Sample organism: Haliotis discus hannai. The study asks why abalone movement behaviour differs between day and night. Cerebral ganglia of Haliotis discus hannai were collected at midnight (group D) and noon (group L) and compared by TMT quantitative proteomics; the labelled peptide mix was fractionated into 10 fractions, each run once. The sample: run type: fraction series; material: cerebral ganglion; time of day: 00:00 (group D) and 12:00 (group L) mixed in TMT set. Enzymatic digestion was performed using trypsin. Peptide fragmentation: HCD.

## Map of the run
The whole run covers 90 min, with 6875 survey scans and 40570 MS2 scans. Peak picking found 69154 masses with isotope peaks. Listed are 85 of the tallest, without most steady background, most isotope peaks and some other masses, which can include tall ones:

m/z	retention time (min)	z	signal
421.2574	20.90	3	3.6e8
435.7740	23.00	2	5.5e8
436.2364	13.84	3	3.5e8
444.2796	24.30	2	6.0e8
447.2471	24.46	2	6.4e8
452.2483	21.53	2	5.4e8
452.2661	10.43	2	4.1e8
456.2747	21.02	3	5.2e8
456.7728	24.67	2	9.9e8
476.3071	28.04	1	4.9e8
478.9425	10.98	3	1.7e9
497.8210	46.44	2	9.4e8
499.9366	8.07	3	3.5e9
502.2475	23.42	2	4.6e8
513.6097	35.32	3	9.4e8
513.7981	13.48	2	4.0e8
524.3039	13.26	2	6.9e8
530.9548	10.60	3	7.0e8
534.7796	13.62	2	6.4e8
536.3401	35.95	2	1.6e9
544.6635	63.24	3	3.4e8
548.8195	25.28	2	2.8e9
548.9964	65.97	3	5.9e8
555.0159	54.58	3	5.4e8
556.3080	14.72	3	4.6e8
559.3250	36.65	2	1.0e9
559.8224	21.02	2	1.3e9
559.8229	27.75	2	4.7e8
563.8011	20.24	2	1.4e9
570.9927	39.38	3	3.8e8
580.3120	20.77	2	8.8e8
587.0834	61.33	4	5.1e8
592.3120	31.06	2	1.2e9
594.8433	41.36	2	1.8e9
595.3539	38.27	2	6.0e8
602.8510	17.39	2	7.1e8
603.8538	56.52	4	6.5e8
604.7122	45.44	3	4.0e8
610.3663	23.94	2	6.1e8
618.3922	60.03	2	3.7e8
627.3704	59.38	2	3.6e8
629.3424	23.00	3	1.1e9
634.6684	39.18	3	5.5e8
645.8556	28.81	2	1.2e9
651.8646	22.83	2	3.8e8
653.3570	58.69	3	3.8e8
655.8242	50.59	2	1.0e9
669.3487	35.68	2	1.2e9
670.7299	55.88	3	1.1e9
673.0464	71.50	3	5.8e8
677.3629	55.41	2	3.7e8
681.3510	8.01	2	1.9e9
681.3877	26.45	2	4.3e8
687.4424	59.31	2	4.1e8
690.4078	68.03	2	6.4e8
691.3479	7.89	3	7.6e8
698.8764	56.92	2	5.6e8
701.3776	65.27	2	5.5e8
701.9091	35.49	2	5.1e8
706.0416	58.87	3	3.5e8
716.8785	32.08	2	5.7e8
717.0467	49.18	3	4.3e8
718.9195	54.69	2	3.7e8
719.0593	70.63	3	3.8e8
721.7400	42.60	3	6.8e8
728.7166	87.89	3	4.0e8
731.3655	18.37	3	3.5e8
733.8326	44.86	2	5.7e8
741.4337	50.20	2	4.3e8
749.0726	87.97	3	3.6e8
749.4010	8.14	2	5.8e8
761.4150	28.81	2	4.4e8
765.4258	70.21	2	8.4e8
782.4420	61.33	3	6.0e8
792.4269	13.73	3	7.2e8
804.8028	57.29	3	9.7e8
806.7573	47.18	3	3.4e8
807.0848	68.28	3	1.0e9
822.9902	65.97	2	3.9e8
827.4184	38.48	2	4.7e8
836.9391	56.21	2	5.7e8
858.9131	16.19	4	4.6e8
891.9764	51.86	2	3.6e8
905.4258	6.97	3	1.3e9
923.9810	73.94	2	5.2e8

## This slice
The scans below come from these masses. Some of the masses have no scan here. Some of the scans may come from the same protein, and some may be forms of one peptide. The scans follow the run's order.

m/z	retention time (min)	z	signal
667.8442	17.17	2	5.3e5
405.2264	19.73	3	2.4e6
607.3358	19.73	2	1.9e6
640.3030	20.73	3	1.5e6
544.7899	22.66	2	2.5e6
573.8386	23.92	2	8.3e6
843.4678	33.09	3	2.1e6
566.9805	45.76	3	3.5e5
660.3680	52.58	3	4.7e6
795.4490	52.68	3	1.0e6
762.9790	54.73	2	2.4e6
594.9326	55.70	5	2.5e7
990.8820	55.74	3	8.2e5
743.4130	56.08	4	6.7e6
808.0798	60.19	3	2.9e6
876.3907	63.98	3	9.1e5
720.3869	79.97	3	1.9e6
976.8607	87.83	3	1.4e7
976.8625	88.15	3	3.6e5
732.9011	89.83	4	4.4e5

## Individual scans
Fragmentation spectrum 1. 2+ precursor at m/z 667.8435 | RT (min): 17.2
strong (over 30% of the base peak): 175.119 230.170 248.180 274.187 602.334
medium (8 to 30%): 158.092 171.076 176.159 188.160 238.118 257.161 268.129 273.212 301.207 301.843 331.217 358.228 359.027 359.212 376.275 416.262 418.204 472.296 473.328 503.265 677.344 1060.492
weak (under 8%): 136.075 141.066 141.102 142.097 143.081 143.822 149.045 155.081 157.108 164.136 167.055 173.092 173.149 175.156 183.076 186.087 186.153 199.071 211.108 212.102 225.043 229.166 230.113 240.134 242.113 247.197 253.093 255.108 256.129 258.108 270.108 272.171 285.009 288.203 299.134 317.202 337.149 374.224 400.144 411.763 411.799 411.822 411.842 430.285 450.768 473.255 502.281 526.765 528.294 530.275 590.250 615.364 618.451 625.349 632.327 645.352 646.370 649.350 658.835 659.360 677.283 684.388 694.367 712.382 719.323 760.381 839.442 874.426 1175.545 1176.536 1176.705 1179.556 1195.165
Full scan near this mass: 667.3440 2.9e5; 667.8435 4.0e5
Fragment assignments: {"y1": 175.119, "y2": 274.187, "b1": 359.212, "b2": 472.296, "b3": 632.327, "b4": 760.381, "b5": 874.426, "b7": 1060.492, "y1-H2O": 157.108, "y1-NH3": 158.092, "y2-NH3": 257.161, "a1": 331.217, "whole tag": 230.170}
Sequences that fit:
#1 (tmt)-ELC(cam)QNADVR isolated at M+1, 99%

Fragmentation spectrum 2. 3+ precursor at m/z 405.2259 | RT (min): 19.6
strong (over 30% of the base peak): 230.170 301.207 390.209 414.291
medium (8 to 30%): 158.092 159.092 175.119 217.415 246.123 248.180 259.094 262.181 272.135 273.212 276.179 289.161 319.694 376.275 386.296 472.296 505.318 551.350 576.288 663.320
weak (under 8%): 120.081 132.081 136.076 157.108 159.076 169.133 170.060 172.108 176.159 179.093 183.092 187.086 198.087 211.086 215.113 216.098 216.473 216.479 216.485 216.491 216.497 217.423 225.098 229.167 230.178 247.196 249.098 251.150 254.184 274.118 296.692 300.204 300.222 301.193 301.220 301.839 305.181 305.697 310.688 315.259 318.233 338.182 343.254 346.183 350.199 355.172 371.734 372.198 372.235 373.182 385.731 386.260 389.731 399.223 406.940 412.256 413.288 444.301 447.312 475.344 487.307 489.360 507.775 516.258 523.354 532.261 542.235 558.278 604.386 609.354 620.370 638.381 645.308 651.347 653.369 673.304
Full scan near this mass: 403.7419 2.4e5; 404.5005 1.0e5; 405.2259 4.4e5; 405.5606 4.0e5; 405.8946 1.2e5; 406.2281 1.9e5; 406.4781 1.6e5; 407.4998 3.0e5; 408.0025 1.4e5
Fragment assignments: {"y1": 175.119, "y3": 289.161, "y4": 390.209, "y5": 576.288, "y6": 663.320, "b1": 301.207, "b2": 414.291, "b3": 551.350, "b3(2+)": 276.179, "b4": 638.381, "b4(2+)": 319.694, "y1-H2O": 157.108, "y1-NH3": 158.092, "y2-NH3": 215.113, "y3-NH3": 272.135, "y4-H2O": 372.198, "y4-NH3": 373.182, "y5-H2O": 558.278, "y6-H2O": 645.308, "b4-H2O": 620.370, "b4-H2O(2+)": 310.688, "a1": 273.212, "a2": 386.296, "a3": 523.354, "precursor-H2O(3+)": 399.223, "int(TG)": 159.076, "int(TGG-H2O)": 198.087, "int(TGG)": 216.098, "int(HS)": 225.098, "int(SW-CO)": 246.123, "int(IH)": 251.150, "int(SW)": 274.118, "int(IHS)": 338.182, "immonium W": 159.092, "whole tag": 230.170}
Sequences that fit:
#1 (tmt)-AIHSWTGGR, 99%

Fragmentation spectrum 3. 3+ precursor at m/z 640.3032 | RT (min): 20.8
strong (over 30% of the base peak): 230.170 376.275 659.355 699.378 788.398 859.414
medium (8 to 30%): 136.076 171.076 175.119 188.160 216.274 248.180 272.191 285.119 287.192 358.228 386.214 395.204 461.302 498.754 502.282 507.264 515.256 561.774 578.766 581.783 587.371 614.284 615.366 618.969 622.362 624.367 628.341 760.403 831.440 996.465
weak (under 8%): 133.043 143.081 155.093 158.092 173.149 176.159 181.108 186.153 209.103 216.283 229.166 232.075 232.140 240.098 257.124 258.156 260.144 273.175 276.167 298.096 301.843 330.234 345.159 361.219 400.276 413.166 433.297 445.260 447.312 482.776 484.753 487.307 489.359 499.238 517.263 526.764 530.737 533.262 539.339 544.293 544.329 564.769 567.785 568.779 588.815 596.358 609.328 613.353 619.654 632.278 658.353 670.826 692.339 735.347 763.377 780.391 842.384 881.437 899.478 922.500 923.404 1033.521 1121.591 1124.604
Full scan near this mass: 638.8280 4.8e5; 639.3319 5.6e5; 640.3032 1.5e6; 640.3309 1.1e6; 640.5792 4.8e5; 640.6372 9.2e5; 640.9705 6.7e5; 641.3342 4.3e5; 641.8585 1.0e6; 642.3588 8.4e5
Fragment assignments: {"y1": 175.119, "y5": 692.339, "y6": 763.377, "y7": 923.404, "y8(2+)": 530.737, "b1": 287.192, "b2": 400.276, "b3": 487.307, "b4": 544.329, "b5": 659.355, "b6": 788.398, "b8(2+)": 498.754, "b9(2+)": 578.766, "b10(2+)": 614.284, "b11(2+)": 670.826, "b12(2+)": 735.347, "y1-NH3": 158.092, "y2-CH4SO": 258.156, "y3-CH4SO": 386.214, "y4-CH4SO": 515.256, "y5-CH4SO": 628.341, "y6-CH4SO": 699.378, "y7-CH4SO": 859.414, "y8-CH4SO": 996.465, "a6": 760.403, "precursor-CH4SO(3+)": 618.969, "int(C(cam)AL)": 345.159, "immonium C(cam)": 133.043, "whole tag": 230.170}
Sequences that fit:
#1 (tmt)-GLSGDEAHC(cam)ALEQM(ox)R, 99%

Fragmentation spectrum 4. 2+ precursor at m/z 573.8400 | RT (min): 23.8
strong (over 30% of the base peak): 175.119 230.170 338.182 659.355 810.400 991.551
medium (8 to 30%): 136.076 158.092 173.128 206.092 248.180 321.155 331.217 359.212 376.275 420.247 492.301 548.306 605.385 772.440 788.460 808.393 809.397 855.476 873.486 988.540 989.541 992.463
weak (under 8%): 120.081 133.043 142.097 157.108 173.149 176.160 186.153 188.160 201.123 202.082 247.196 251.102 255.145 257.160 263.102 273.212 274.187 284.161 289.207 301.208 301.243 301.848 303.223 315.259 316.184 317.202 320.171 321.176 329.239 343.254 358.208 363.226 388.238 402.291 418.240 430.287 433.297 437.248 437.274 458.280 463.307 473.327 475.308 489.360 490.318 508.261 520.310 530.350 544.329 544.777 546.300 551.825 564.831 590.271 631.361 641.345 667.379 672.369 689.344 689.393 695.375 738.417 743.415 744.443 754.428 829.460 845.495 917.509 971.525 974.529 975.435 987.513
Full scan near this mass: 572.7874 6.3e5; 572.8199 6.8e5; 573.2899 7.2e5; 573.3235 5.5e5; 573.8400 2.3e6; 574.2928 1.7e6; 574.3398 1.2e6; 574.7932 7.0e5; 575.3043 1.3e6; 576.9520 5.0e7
Fragment assignments: {"y1": 175.119, "y2": 274.187, "y6": 689.393, "y7": 788.460, "b1": 359.212, "b2": 458.280, "b4": 659.355, "b5": 772.440, "b6": 873.486, "y1-H2O": 157.108, "y1-NH3": 158.092, "y2-NH3": 257.160, "y3-NH3": 358.208, "y6-NH3": 672.369, "b4-H2O": 641.345, "b5-H2O": 754.428, "b6-H2O": 855.476, "a1": 331.217, "a2": 430.287, "a3": 544.329, "a4": 631.361, "a5": 744.443, "a6": 845.495, "precursor-H2O(2+)": 564.831, "whole tag": 230.170}
Sequences that fit:
#1 (tmt)-EVNSLTVR, 85%
#2 none of these, 15%

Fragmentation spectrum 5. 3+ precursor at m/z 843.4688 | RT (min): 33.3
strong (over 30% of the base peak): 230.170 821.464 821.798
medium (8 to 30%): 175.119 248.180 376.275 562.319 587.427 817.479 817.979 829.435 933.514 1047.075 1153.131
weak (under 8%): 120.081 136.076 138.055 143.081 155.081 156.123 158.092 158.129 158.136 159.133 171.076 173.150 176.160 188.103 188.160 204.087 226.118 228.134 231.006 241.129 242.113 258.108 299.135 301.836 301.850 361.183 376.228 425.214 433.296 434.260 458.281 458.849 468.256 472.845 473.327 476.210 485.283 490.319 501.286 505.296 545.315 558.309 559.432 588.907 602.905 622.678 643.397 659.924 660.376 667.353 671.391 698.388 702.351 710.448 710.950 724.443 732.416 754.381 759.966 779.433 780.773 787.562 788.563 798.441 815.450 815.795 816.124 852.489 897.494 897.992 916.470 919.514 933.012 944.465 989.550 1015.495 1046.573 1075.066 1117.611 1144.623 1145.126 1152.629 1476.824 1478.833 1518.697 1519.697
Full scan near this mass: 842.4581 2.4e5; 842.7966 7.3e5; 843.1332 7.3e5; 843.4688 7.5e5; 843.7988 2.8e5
Fragment assignments: {"y1": 175.119, "b1": 587.427, "b2(2+)": 472.845, "b4(2+)": 602.905, "b5(2+)": 659.924, "b6(2+)": 724.443, "b7(2+)": 759.966, "b8(2+)": 817.479, "b9(2+)": 897.494, "b10(2+)": 933.012, "b11(2+)": 989.550, "b12(2+)": 1046.573, "y1-NH3": 158.092, "y4-CH4SO": 485.283, "y7-CH4SO": 829.435, "y8-CH4SO": 944.465, "y9-CH4SO": 1015.495, "y13-CH4SO": 1518.697, "a1": 559.432, "precursor-CH4SO(3+)": 821.464, "immonium Y": 136.076, "whole tag": 230.170, "b8(2+)+i": 817.979, "precursor-CH4SO(3+)+i": 821.798, "b9(2+)+i": 897.992, "b10(2+)+i": 933.514, "b12(2+)+i": 1047.075, "y13-CH4SO+i": 1519.697}
Sequences that fit:
#1 (tmt)-K(tmt)K(tmt)PYNEADC(cam)AINLM(ox)R isolated at M+2, 90%

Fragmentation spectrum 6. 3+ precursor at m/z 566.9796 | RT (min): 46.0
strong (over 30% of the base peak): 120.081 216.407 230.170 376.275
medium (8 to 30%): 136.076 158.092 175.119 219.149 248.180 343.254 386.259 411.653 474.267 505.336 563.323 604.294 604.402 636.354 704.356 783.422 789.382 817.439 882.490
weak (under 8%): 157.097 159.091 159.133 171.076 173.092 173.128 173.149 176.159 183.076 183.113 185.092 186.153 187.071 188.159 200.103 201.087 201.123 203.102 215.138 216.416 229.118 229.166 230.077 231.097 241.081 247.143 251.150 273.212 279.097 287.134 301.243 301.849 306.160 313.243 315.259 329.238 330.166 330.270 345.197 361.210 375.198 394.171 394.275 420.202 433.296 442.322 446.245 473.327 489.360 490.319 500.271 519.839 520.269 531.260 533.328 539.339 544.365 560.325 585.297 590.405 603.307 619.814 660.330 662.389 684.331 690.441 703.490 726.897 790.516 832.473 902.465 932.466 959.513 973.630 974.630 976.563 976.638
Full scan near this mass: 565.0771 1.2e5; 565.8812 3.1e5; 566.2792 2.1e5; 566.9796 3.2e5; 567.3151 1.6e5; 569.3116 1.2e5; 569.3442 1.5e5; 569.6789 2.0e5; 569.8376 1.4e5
Fragment assignments: {"y1": 175.119, "y3": 375.198, "y4": 474.267, "y5": 603.307, "y6": 704.356, "y7": 817.439, "y8": 932.466, "y10(2+)": 726.897, "b2": 247.143, "b3": 604.402, "b5": 882.490, "y1-NH3": 158.092, "y2-NH3": 287.134, "y5-H2O": 585.297, "a2": 219.149, "int(DIT)": 330.166, "int(K(tmt)YD)": 636.354, "int(FK(tmt)YD)": 783.422, "immonium F": 120.081, "immonium Y": 136.076, "whole tag": 230.170}
Sequences that fit:
#1 VFK(tmt)YDITEVAER, 99%

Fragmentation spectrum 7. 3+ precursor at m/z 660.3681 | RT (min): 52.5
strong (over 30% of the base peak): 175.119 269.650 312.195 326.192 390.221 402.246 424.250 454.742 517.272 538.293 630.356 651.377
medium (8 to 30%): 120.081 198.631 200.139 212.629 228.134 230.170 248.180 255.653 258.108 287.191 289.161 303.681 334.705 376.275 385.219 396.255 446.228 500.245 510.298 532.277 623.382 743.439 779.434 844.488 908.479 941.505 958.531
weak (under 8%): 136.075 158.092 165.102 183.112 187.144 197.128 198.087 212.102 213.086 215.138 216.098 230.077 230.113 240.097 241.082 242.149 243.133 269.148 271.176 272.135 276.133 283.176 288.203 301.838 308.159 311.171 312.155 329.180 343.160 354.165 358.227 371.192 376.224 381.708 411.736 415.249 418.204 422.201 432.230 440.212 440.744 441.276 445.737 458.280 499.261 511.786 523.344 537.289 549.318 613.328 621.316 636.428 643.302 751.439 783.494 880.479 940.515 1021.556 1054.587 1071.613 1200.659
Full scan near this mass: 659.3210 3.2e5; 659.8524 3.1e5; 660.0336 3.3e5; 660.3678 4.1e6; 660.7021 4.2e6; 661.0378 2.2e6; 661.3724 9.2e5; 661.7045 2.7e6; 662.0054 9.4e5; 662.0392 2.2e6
Fragment assignments: {"y1": 175.119, "y2": 288.203, "y3": 402.246, "y4": 517.272, "y5": 630.356, "y6": 743.439, "y7": 844.488, "y8": 958.531, "y9": 1071.613, "y10": 1200.659, "b1": 287.191, "b2": 424.250, "b2(2+)": 212.629, "b3": 538.293, "b3(2+)": 269.650, "b4": 651.377, "b4(2+)": 326.192, "b5": 779.434, "b5(2+)": 390.221, "b6": 908.479, "b6(2+)": 454.742, "b7": 1021.556, "y1-NH3": 158.092, "y2-NH3": 271.176, "y3-NH3": 385.219, "y4-H2O": 499.261, "y4-NH3": 500.245, "y5-NH3": 613.328, "y8-H2O": 940.515, "y8-NH3": 941.505, "y9-NH3": 1054.587, "b5-NH3(2+)": 381.708, "b6-H2O(2+)": 445.737, "b6-NH3(2+)": 446.228, "a2": 396.255, "a3": 510.298, "a4": 623.382, "a5": 751.439, "a6": 880.479, "int(TI-CO)": 187.144, "int(TI-H2O)": 197.128, "int(NT-H2O)": 198.087, "int(NI-CO)": 200.139, "int(TI)": 215.138, "int(NT)": 216.098, "int(NI)": 228.134, "int(N(deam)N)": 230.077, "int(QE-CO)": 230.113, "int(QE-H2O)": 240.097, "int(IQ)": 242.149, "int(EL)": 243.133, "int(QE)": 258.108, "int(LNT-H2O)": 311.171, "int(LNT)": 329.180, "int(IN(deam)N)": 343.160, "int(IQE)": 371.192, "whole tag": 230.170}
Sequences that fit:
#1 (tmt)-GHNIQELNTIIN(deam)NLR, 99%

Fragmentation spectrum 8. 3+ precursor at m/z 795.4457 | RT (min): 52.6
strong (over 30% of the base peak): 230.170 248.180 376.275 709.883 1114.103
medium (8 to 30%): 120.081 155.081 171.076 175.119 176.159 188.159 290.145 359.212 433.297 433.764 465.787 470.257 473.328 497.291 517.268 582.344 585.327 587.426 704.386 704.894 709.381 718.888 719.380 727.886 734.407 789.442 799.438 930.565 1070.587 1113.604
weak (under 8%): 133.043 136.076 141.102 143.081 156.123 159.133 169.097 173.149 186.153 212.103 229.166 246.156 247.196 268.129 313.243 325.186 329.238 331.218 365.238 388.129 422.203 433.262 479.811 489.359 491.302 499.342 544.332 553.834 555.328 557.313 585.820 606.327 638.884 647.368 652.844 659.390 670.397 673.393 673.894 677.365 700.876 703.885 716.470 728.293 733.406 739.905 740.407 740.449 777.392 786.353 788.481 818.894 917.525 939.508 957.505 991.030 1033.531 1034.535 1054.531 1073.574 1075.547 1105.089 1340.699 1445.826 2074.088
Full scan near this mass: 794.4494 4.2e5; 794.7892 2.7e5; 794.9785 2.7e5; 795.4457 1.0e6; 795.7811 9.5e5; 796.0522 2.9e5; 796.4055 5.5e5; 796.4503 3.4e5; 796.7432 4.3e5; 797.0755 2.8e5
Fragment assignments: {"y1": 376.275, "y2": 489.359, "y5": 788.481, "y6": 939.508, "y6(2+)": 470.257, "y7": 1054.531, "y11(2+)": 727.886, "b1": 587.426, "b2": 716.470, "b4": 930.565, "b4(2+)": 465.787, "b9": 1445.826, "precursor-H2O(3+)": 789.442, "whole tag": 230.170}
Sequences that fit:
#1 (tmt)-K(tmt)EVDSLSLDEANNLK(tmt) + a sodium ion in place of a proton (+21.982 Da) (site open), 90%

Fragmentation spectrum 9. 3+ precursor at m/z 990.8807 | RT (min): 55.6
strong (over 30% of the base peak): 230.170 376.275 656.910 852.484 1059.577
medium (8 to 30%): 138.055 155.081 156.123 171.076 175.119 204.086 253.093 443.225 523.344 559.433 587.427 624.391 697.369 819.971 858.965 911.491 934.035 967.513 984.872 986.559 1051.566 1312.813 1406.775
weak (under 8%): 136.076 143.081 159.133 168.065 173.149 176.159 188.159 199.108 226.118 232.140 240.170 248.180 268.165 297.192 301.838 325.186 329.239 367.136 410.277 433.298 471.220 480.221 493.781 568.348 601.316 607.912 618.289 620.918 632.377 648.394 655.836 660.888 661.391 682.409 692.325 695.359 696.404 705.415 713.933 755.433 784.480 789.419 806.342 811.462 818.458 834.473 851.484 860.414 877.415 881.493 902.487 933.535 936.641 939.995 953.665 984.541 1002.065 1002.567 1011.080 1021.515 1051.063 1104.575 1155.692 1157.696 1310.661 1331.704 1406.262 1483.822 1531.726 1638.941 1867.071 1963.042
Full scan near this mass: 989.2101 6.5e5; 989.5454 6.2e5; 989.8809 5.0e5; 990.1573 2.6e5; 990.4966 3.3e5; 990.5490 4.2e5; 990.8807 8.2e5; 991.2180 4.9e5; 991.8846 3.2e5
Fragment assignments: {"y1": 376.275, "y2": 523.344, "y3": 624.391, "y4": 755.433, "y5": 852.484, "y6": 967.513, "y7": 1104.575, "y9": 1331.704, "b1": 587.427, "b4": 953.665, "b7": 1312.813, "b7(2+)": 656.910, "b8(2+)": 713.933, "b10": 1638.941, "b10(2+)": 819.971, "b12(2+)": 933.535, "b13(2+)": 1002.065, "b14(2+)": 1059.577, "y5-H2O": 834.473, "b4-NH3": 936.641, "b7-NH3(2+)": 648.394, "b8-NH3(2+)": 705.415, "b10-NH3(2+)": 811.462, "b14-NH3(2+)": 1051.063, "a1": 559.433, "precursor-H2O(3+)": 984.541, "precursor-NH3(3+)": 984.872, "int(HD)": 253.093, "int(NHD)": 367.136, "int(DLNH)": 480.221, "whole tag": 230.170, "b12(2+)+i": 934.035, "b13(2+)+i": 1002.567, "b14-NH3(2+)+i": 1051.566}
Sequences that fit:
#1 (tmt)-K(tmt)PLRPFDNPDLNHDPMTFK(tmt) isolated at M+1, 99%

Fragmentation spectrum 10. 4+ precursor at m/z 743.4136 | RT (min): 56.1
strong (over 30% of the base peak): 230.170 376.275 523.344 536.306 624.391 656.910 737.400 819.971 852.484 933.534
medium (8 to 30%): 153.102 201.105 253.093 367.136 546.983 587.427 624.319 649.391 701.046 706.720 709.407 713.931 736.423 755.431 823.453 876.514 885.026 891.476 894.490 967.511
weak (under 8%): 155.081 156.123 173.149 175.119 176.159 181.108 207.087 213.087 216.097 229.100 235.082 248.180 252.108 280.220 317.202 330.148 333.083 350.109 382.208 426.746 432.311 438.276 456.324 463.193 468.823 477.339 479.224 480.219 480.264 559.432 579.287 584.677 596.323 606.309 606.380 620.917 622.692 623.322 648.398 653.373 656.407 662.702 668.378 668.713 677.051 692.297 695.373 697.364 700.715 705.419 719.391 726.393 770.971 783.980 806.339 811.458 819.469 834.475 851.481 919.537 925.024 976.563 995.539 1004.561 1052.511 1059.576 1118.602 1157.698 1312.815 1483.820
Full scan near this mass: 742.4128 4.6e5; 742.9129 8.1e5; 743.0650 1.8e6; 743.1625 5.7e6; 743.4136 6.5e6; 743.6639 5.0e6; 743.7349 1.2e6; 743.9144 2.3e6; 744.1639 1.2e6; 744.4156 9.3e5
Fragment assignments: {"y1": 376.275, "y2": 523.344, "y3": 624.391, "y4": 755.431, "y5": 852.484, "y5(2+)": 426.746, "y6": 967.511, "b1": 587.427, "b4(2+)": 477.339, "b7": 1312.815, "b7(2+)": 656.910, "b7(3+)": 438.276, "b8(2+)": 713.931, "b10(2+)": 819.971, "b10(3+)": 546.983, "b11(2+)": 876.514, "b11(3+)": 584.677, "b12(2+)": 933.534, "b12(3+)": 622.692, "b13(3+)": 668.378, "b14(2+)": 1059.576, "b14(3+)": 706.720, "y3-H2O": 606.380, "y5-H2O": 834.475, "b4-NH3(2+)": 468.823, "b7-NH3(2+)": 648.398, "b8-NH3(2+)": 705.419, "b10-NH3(2+)": 811.458, "b12-NH3(2+)": 925.024, "a1": 559.432, "int(PM-CO)": 201.105, "int(PD)": 213.087, "int(PM)": 229.100, "int(NH)": 252.108, "int(HD)": 253.093, "int(PMT)": 330.148, "int(NHD)": 367.136, "int(DLNH)": 480.219, "int(PDLNHD)": 692.297, "int(PLRPFD)": 726.393, "whole tag": 230.170, "b13(3+)+i": 668.713}
Sequences that fit:
#1 (tmt)-K(tmt)PLRPFDNPDLNHDPMTFK(tmt) isolated at M+1, 99%

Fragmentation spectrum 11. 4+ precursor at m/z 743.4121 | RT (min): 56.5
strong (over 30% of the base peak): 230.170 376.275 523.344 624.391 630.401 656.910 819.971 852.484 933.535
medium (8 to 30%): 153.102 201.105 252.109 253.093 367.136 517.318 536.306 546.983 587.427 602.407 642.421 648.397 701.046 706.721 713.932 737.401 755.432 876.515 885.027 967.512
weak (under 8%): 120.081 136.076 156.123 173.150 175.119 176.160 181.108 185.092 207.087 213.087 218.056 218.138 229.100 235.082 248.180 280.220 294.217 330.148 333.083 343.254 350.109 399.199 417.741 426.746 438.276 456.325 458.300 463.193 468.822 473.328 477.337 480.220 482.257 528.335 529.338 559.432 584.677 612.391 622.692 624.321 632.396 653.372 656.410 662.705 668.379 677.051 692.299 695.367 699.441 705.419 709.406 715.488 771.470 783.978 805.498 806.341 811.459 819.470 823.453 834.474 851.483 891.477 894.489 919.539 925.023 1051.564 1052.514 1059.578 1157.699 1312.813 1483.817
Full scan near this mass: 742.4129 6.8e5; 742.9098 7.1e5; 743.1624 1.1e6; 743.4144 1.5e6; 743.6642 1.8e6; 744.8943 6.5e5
Fragment assignments: {"y1": 376.275, "y2": 523.344, "y3": 624.391, "y4": 755.432, "y5": 852.484, "y5(2+)": 426.746, "y6": 967.512, "b1": 587.427, "b1(2+)": 294.217, "b4(2+)": 477.337, "b7": 1312.813, "b7(2+)": 656.910, "b7(3+)": 438.276, "b8(2+)": 713.932, "b10(2+)": 819.971, "b10(3+)": 546.983, "b11(2+)": 876.515, "b11(3+)": 584.677, "b12(2+)": 933.535, "b12(3+)": 622.692, "b13(3+)": 668.379, "b14(2+)": 1059.578, "b14(3+)": 706.721, "y5-H2O": 834.474, "y5-H2O(2+)": 417.741, "b4-NH3(2+)": 468.822, "b7-NH3(2+)": 648.397, "b8-NH3(2+)": 705.419, "b10-NH3(2+)": 811.459, "b12-NH3(2+)": 925.023, "a1": 559.432, "int(PD-CO)": 185.092, "int(PM-CO)": 201.105, "int(PD)": 213.087, "int(PM)": 229.100, "int(NH)": 252.109, "int(HD)": 253.093, "int(PMT)": 330.148, "int(NHD)": 367.136, "int(DLNH)": 480.220, "int(PDLNHD)": 692.299, "immonium F": 120.081, "whole tag": 230.170}
Sequences that fit:
#1 (tmt)-K(tmt)PLRPFDNPDLNHDPMTFK(tmt) isolated at M+1, 99%

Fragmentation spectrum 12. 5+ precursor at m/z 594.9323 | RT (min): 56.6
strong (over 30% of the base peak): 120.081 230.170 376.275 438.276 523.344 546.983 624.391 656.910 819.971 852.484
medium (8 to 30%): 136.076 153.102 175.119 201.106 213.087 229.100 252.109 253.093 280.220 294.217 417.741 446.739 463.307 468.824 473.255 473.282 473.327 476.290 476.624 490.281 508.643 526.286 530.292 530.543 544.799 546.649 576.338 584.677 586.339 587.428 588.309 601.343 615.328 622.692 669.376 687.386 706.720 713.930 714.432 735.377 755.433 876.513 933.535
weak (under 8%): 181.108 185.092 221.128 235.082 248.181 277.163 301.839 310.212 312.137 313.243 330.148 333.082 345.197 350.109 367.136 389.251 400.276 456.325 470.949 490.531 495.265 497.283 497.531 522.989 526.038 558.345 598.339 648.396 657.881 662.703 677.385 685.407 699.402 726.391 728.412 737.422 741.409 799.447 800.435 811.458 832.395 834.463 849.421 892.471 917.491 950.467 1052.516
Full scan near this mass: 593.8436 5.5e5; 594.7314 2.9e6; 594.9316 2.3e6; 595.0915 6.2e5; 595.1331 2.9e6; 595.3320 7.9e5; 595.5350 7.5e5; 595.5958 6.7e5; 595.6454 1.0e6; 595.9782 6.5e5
Fragment assignments: {"y1": 376.275, "y2": 523.344, "y3": 624.391, "y4": 755.433, "y5": 852.484, "b1": 587.428, "b1(2+)": 294.217, "b7(2+)": 656.910, "b7(3+)": 438.276, "b8(2+)": 713.930, "b8(3+)": 476.290, "b9(3+)": 508.643, "b10(2+)": 819.971, "b10(3+)": 546.983, "b11(2+)": 876.513, "b11(3+)": 584.677, "b12(2+)": 933.535, "b12(3+)": 622.692, "b14(3+)": 706.720, "y4-H2O": 737.422, "y5-H2O(2+)": 417.741, "b4-NH3(2+)": 468.824, "b7-NH3(2+)": 648.396, "b10-NH3(2+)": 811.458, "int(PD-CO)": 185.092, "int(PM-CO)": 201.106, "int(PD)": 213.087, "int(PM)": 229.100, "int(NH)": 252.109, "int(HD)": 253.093, "int(PMT-H2O)": 312.137, "int(PMT)": 330.148, "int(NHD)": 367.136, "int(PLRPFD)": 726.391, "immonium F": 120.081, "whole tag": 230.170, "b8(3+)+i": 476.624, "b8(2+)+i": 714.432}
Sequences that fit:
#1 (tmt)-K(tmt)PLRPFDNPDLNHDPMTFK(tmt) isolated at M+1, 99%

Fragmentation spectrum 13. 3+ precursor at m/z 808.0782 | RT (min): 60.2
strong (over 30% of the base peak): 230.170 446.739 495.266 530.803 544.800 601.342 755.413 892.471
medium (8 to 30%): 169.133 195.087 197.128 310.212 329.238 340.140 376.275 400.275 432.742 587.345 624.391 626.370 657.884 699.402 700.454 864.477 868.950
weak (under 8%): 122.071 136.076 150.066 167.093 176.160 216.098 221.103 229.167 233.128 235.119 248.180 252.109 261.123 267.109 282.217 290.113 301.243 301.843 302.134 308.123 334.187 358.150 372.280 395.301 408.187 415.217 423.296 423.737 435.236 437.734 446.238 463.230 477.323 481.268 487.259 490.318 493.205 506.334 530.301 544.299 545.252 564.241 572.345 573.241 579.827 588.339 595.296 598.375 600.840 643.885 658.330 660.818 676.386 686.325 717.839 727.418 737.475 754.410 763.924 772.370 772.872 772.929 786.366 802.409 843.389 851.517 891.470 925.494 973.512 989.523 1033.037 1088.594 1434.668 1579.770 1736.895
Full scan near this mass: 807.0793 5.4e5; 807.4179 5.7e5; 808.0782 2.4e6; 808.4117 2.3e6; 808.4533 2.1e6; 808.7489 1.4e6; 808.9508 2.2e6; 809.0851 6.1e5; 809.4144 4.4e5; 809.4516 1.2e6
Fragment assignments: {"y1": 376.275, "y2": 477.323, "y3": 624.391, "y4": 737.475, "y5": 851.517, "b6": 973.512, "b6(2+)": 487.259, "b8(2+)": 595.296, "b9(2+)": 660.818, "b10": 1434.668, "b10(2+)": 717.839, "b11(2+)": 786.366, "b12(2+)": 843.389, "precursor-NH3(3+)": 802.409, "whole tag": 230.170}
Sequences that fit:
#1 (tmt)-PMRPFDSEMNHNIFTK(tmt), 90%

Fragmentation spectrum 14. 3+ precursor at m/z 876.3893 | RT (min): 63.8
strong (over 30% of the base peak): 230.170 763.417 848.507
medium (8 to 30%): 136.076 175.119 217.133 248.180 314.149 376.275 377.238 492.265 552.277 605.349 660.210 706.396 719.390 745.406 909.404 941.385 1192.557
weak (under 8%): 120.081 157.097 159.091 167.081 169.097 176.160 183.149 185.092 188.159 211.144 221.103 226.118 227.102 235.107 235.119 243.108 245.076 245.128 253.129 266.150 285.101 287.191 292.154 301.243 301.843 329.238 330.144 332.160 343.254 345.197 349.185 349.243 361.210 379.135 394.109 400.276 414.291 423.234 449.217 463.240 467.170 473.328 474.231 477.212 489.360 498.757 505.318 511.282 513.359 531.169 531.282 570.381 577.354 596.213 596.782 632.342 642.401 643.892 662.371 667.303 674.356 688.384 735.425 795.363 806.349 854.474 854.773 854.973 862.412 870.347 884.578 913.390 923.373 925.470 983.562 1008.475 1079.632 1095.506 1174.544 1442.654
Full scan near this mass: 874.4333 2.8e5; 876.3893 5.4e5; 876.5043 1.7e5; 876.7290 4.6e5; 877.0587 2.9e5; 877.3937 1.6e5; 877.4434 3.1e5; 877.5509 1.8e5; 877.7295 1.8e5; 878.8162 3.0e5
Fragment assignments: {"y1": 175.119, "y3": 423.234, "y4": 552.277, "y5": 667.303, "y6": 795.363, "y7": 909.404, "y8": 1008.475, "y9": 1095.506, "y10": 1192.557, "y10(2+)": 596.782, "y12": 1442.654, "b2": 285.101, "b4": 531.169, "b5": 660.210, "b6(2+)": 379.135, "b7": 870.347, "b8": 941.385, "y10-H2O": 1174.544, "b2-CH4SO": 221.103, "b4-CH4SO": 467.170, "b5-CH4SO": 596.213, "b7-CH4SO": 806.349, "b8-H2O": 923.373, "a8": 913.390, "int(PFS-H2O)": 314.149, "int(PFS)": 332.160, "int(M(ox)MD)": 394.109, "immonium F": 120.081, "immonium Y": 136.076}
Sequences that fit:
#1 HM(ox)MDEPLAPFSYPSVNQDEFTR, 80%
#2 H(ox)MMDEPLAPFSYPSVNQDEFTR, 15%
The peaks do not settle the modification site.

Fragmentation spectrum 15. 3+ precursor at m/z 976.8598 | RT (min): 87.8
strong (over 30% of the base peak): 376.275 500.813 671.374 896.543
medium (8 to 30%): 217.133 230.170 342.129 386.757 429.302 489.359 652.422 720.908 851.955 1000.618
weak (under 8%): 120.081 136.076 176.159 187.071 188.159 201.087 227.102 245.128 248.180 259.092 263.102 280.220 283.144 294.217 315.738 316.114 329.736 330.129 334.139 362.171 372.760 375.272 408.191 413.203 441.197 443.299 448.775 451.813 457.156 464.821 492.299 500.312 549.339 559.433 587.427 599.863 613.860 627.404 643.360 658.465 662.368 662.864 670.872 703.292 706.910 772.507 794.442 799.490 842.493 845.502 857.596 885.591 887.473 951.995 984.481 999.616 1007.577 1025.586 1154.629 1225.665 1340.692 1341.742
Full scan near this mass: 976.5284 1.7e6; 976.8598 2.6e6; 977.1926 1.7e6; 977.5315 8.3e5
Fragment assignments: {"y1": 376.275, "y2": 489.359, "y3": 652.422, "y4": 799.490, "y5": 896.543, "y5(2+)": 448.775, "y6": 1025.586, "y7": 1154.629, "y8": 1225.665, "y9": 1340.692, "b1": 587.427, "b1(2+)": 294.217, "b2": 658.465, "b2(2+)": 329.736, "b3": 772.507, "b3(2+)": 386.757, "b4": 885.591, "b4(2+)": 443.299, "b5": 1000.618, "b5(2+)": 500.813, "b6(2+)": 549.339, "b7(2+)": 613.860, "b8": 1341.742, "b8(2+)": 671.374, "b9(2+)": 720.908, "b10(2+)": 794.442, "b11(2+)": 851.955, "b12(2+)": 887.473, "b13(2+)": 951.995, "y6-H2O": 1007.577, "b5-NH3(2+)": 492.299, "b8-H2O(2+)": 662.368, "b8-NH3(2+)": 662.864, "a1": 559.433, "a4": 857.596, "int(DA)": 187.071, "int(AE)": 201.087, "int(PF-CO)": 217.133, "int(PE)": 227.102, "int(PF)": 245.128, "int(EE)": 259.092, "int(FD)": 263.102, "int(DAE)": 316.114, "int(AEE)": 330.129, "int(FDA)": 334.139, "int(DPE)": 342.129, "int(DVF)": 362.171, "int(PFY)": 408.191, "int(PEDV)": 441.197, "int(DPED)": 457.156, "int(PEDVFD)": 703.292, "immonium F": 120.081, "immonium Y": 136.076, "whole tag": 230.170}
Sequences that fit:
#1 (tmt)-K(tmt)ANIDPEDVFDAEEPFYIK(tmt) isolated at M+1, 99%

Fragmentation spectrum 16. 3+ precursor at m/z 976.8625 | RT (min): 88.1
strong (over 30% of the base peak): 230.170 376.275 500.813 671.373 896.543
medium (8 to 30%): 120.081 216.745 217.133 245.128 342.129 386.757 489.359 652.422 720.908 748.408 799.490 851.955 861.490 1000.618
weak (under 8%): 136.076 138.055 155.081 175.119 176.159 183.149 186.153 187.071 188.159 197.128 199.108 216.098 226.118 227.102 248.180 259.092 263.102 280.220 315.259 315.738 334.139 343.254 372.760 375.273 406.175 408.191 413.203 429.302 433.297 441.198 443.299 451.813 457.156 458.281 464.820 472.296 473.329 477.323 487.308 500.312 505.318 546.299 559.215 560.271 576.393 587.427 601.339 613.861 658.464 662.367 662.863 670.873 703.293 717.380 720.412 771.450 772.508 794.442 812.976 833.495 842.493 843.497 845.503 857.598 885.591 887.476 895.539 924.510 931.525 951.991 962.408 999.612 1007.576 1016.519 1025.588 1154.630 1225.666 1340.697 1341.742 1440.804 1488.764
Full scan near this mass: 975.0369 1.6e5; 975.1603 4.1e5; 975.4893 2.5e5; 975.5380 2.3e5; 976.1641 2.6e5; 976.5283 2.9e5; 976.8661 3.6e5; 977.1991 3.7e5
Fragment assignments: {"y1": 376.275, "y2": 489.359, "y3": 652.422, "y4": 799.490, "y5": 896.543, "y6": 1025.588, "y7": 1154.630, "y8": 1225.666, "y9": 1340.697, "b1": 587.427, "b2": 658.464, "b3": 772.508, "b3(2+)": 386.757, "b4": 885.591, "b4(2+)": 443.299, "b5": 1000.618, "b5(2+)": 500.813, "b7(2+)": 613.861, "b8": 1341.742, "b8(2+)": 671.373, "b9": 1440.804, "b9(2+)": 720.908, "b10(2+)": 794.442, "b11(2+)": 851.955, "b12(2+)": 887.476, "b13(2+)": 951.991, "b14(2+)": 1016.519, "y6-H2O": 1007.576, "b8-H2O(2+)": 662.367, "b8-NH3(2+)": 662.863, "a4": 857.598, "int(DA)": 187.071, "int(PE-CO)": 199.108, "int(PF-CO)": 217.133, "int(PE)": 227.102, "int(PF)": 245.128, "int(EE)": 259.092, "int(FD)": 263.102, "int(FDA)": 334.139, "int(DPE)": 342.129, "int(PFY)": 408.191, "int(PEDV)": 441.198, "int(DPED)": 457.156, "int(PEDVFD)": 703.293, "immonium F": 120.081, "immonium Y": 136.076, "whole tag": 230.170}
Sequences that fit:
#1 (tmt)-K(tmt)ANIDPEDVFDAEEPFYIK(tmt) isolated at M+1, 99%

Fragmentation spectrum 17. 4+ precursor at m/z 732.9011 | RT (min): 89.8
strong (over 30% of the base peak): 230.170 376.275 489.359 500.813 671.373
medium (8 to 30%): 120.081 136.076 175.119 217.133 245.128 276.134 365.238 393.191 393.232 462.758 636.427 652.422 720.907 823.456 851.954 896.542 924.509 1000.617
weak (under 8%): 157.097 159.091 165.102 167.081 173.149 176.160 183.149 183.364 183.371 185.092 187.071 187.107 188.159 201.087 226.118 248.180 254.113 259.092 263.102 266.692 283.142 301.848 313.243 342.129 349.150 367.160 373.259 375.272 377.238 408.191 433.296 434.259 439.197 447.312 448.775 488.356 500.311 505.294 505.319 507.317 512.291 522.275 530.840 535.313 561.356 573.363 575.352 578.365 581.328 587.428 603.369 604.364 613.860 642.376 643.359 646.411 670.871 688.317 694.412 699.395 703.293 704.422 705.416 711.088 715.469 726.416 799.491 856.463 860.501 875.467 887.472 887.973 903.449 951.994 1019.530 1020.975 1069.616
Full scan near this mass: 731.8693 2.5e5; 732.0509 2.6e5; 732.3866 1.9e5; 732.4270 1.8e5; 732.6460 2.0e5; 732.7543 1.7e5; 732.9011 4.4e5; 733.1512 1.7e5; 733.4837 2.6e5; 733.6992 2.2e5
Fragment assignments: {"y1": 376.275, "y2": 489.359, "y3": 652.422, "y4": 799.491, "y5": 896.542, "y5(2+)": 448.775, "b1": 587.428, "b5": 1000.617, "b5(2+)": 500.813, "b7(2+)": 613.860, "b8(2+)": 671.373, "b9(2+)": 720.907, "b11(2+)": 851.954, "b12(2+)": 887.472, "b13(2+)": 951.994, "int(DA)": 187.071, "int(AE)": 201.087, "int(PF-CO)": 217.133, "int(PF)": 245.128, "int(EE)": 259.092, "int(FD)": 263.102, "int(DPE)": 342.129, "int(PFY)": 408.191, "int(PEDVFD)": 703.293, "immonium F": 120.081, "immonium Y": 136.076, "whole tag": 230.170, "b12(2+)+i": 887.973}
Sequences that fit:
#1 (tmt)-K(tmt)ANIDPEDVFDAEEPFYIK(tmt) isolated at M+1, 99%

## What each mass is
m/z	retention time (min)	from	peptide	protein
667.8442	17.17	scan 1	(tmt)-ELC(cam)QNADVR isolated at M+1	Hemocyanin type 2 (A0A7R6MNQ8)
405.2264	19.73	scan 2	(tmt)-AIHSWTGGR	Hemocyanin type 2 (A0A7R6MNQ8)
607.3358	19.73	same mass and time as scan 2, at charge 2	(tmt)-AIHSWTGGR	Hemocyanin type 2 (A0A7R6MNQ8)
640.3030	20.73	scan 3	(tmt)-GLSGDEAHC(cam)ALEQM(ox)R	Hemocyanin type 2 (A0A7R6MNQ8)
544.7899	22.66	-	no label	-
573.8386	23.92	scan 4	(tmt)-EVNSLTVR	Hemocyanin type 2 (A0A7R6MNQ8)
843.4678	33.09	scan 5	(tmt)-K(tmt)K(tmt)PYNEADC(cam)AINLM(ox)R isolated at M+2	Hemocyanin type 2 (A0A7R6MNQ8)
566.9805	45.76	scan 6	VFK(tmt)YDITEVAER	Hemocyanin type 2 (A0A7R6MNQ8)
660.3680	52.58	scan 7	(tmt)-GHNIQELNTIIN(deam)NLR	Hemocyanin type 2 (A0A7R6MNQ8)
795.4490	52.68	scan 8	(tmt)-K(tmt)EVDSLSLDEANNLK(tmt) and a sodium ion in place of a proton (+21.982 Da), position not fixed by the fragments	Hemocyanin type 2 (A0A7R6MNQ8)
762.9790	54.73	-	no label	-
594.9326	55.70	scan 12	(tmt)-K(tmt)PLRPFDNPDLNHDPMTFK(tmt) isolated at M+1	Hemocyanin type 2 (A0A7R6MNQ8)
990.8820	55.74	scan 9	(tmt)-K(tmt)PLRPFDNPDLNHDPMTFK(tmt) isolated at M+1	Hemocyanin type 2 (A0A7R6MNQ8)
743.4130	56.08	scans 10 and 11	(tmt)-K(tmt)PLRPFDNPDLNHDPMTFK(tmt) isolated at M+1	Hemocyanin type 2 (A0A7R6MNQ8)
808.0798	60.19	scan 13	(tmt)-PMRPFDSEMNHNIFTK(tmt)	Hemocyanin type 2 (A0A7R6MNQ8)
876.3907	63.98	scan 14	HM(ox)MDEPLAPFSYPSVNQDEFTR (site uncertain)	Hemocyanin type 2 (A0A7R6MNQ8)
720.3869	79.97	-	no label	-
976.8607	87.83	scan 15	(tmt)-K(tmt)ANIDPEDVFDAEEPFYIK(tmt) isolated at M+1	Hemocyanin type 2 (A0A7R6MNQ8)
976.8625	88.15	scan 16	(tmt)-K(tmt)ANIDPEDVFDAEEPFYIK(tmt) isolated at M+1	Hemocyanin type 2 (A0A7R6MNQ8)
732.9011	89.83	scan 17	(tmt)-K(tmt)ANIDPEDVFDAEEPFYIK(tmt) isolated at M+1	Hemocyanin type 2 (A0A7R6MNQ8)

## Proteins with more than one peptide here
- Scans 1, 2, 3, 4, 5, 6, 7, 8, 9, 10, 11, 12, 13, 14, 15, 16 and 17: 12 peptides of Hemocyanin type 2 (A0A7R6MNQ8, Haliotis discus). These scans cover residues 1451-1484, 1650-1657, 1876-1890, 2304-2319, 2422-2440, 2651-2659, 2895-2909, 3120-3141, 3166-3180, 3232-3243 and 3365-3373 of its 3426 residues.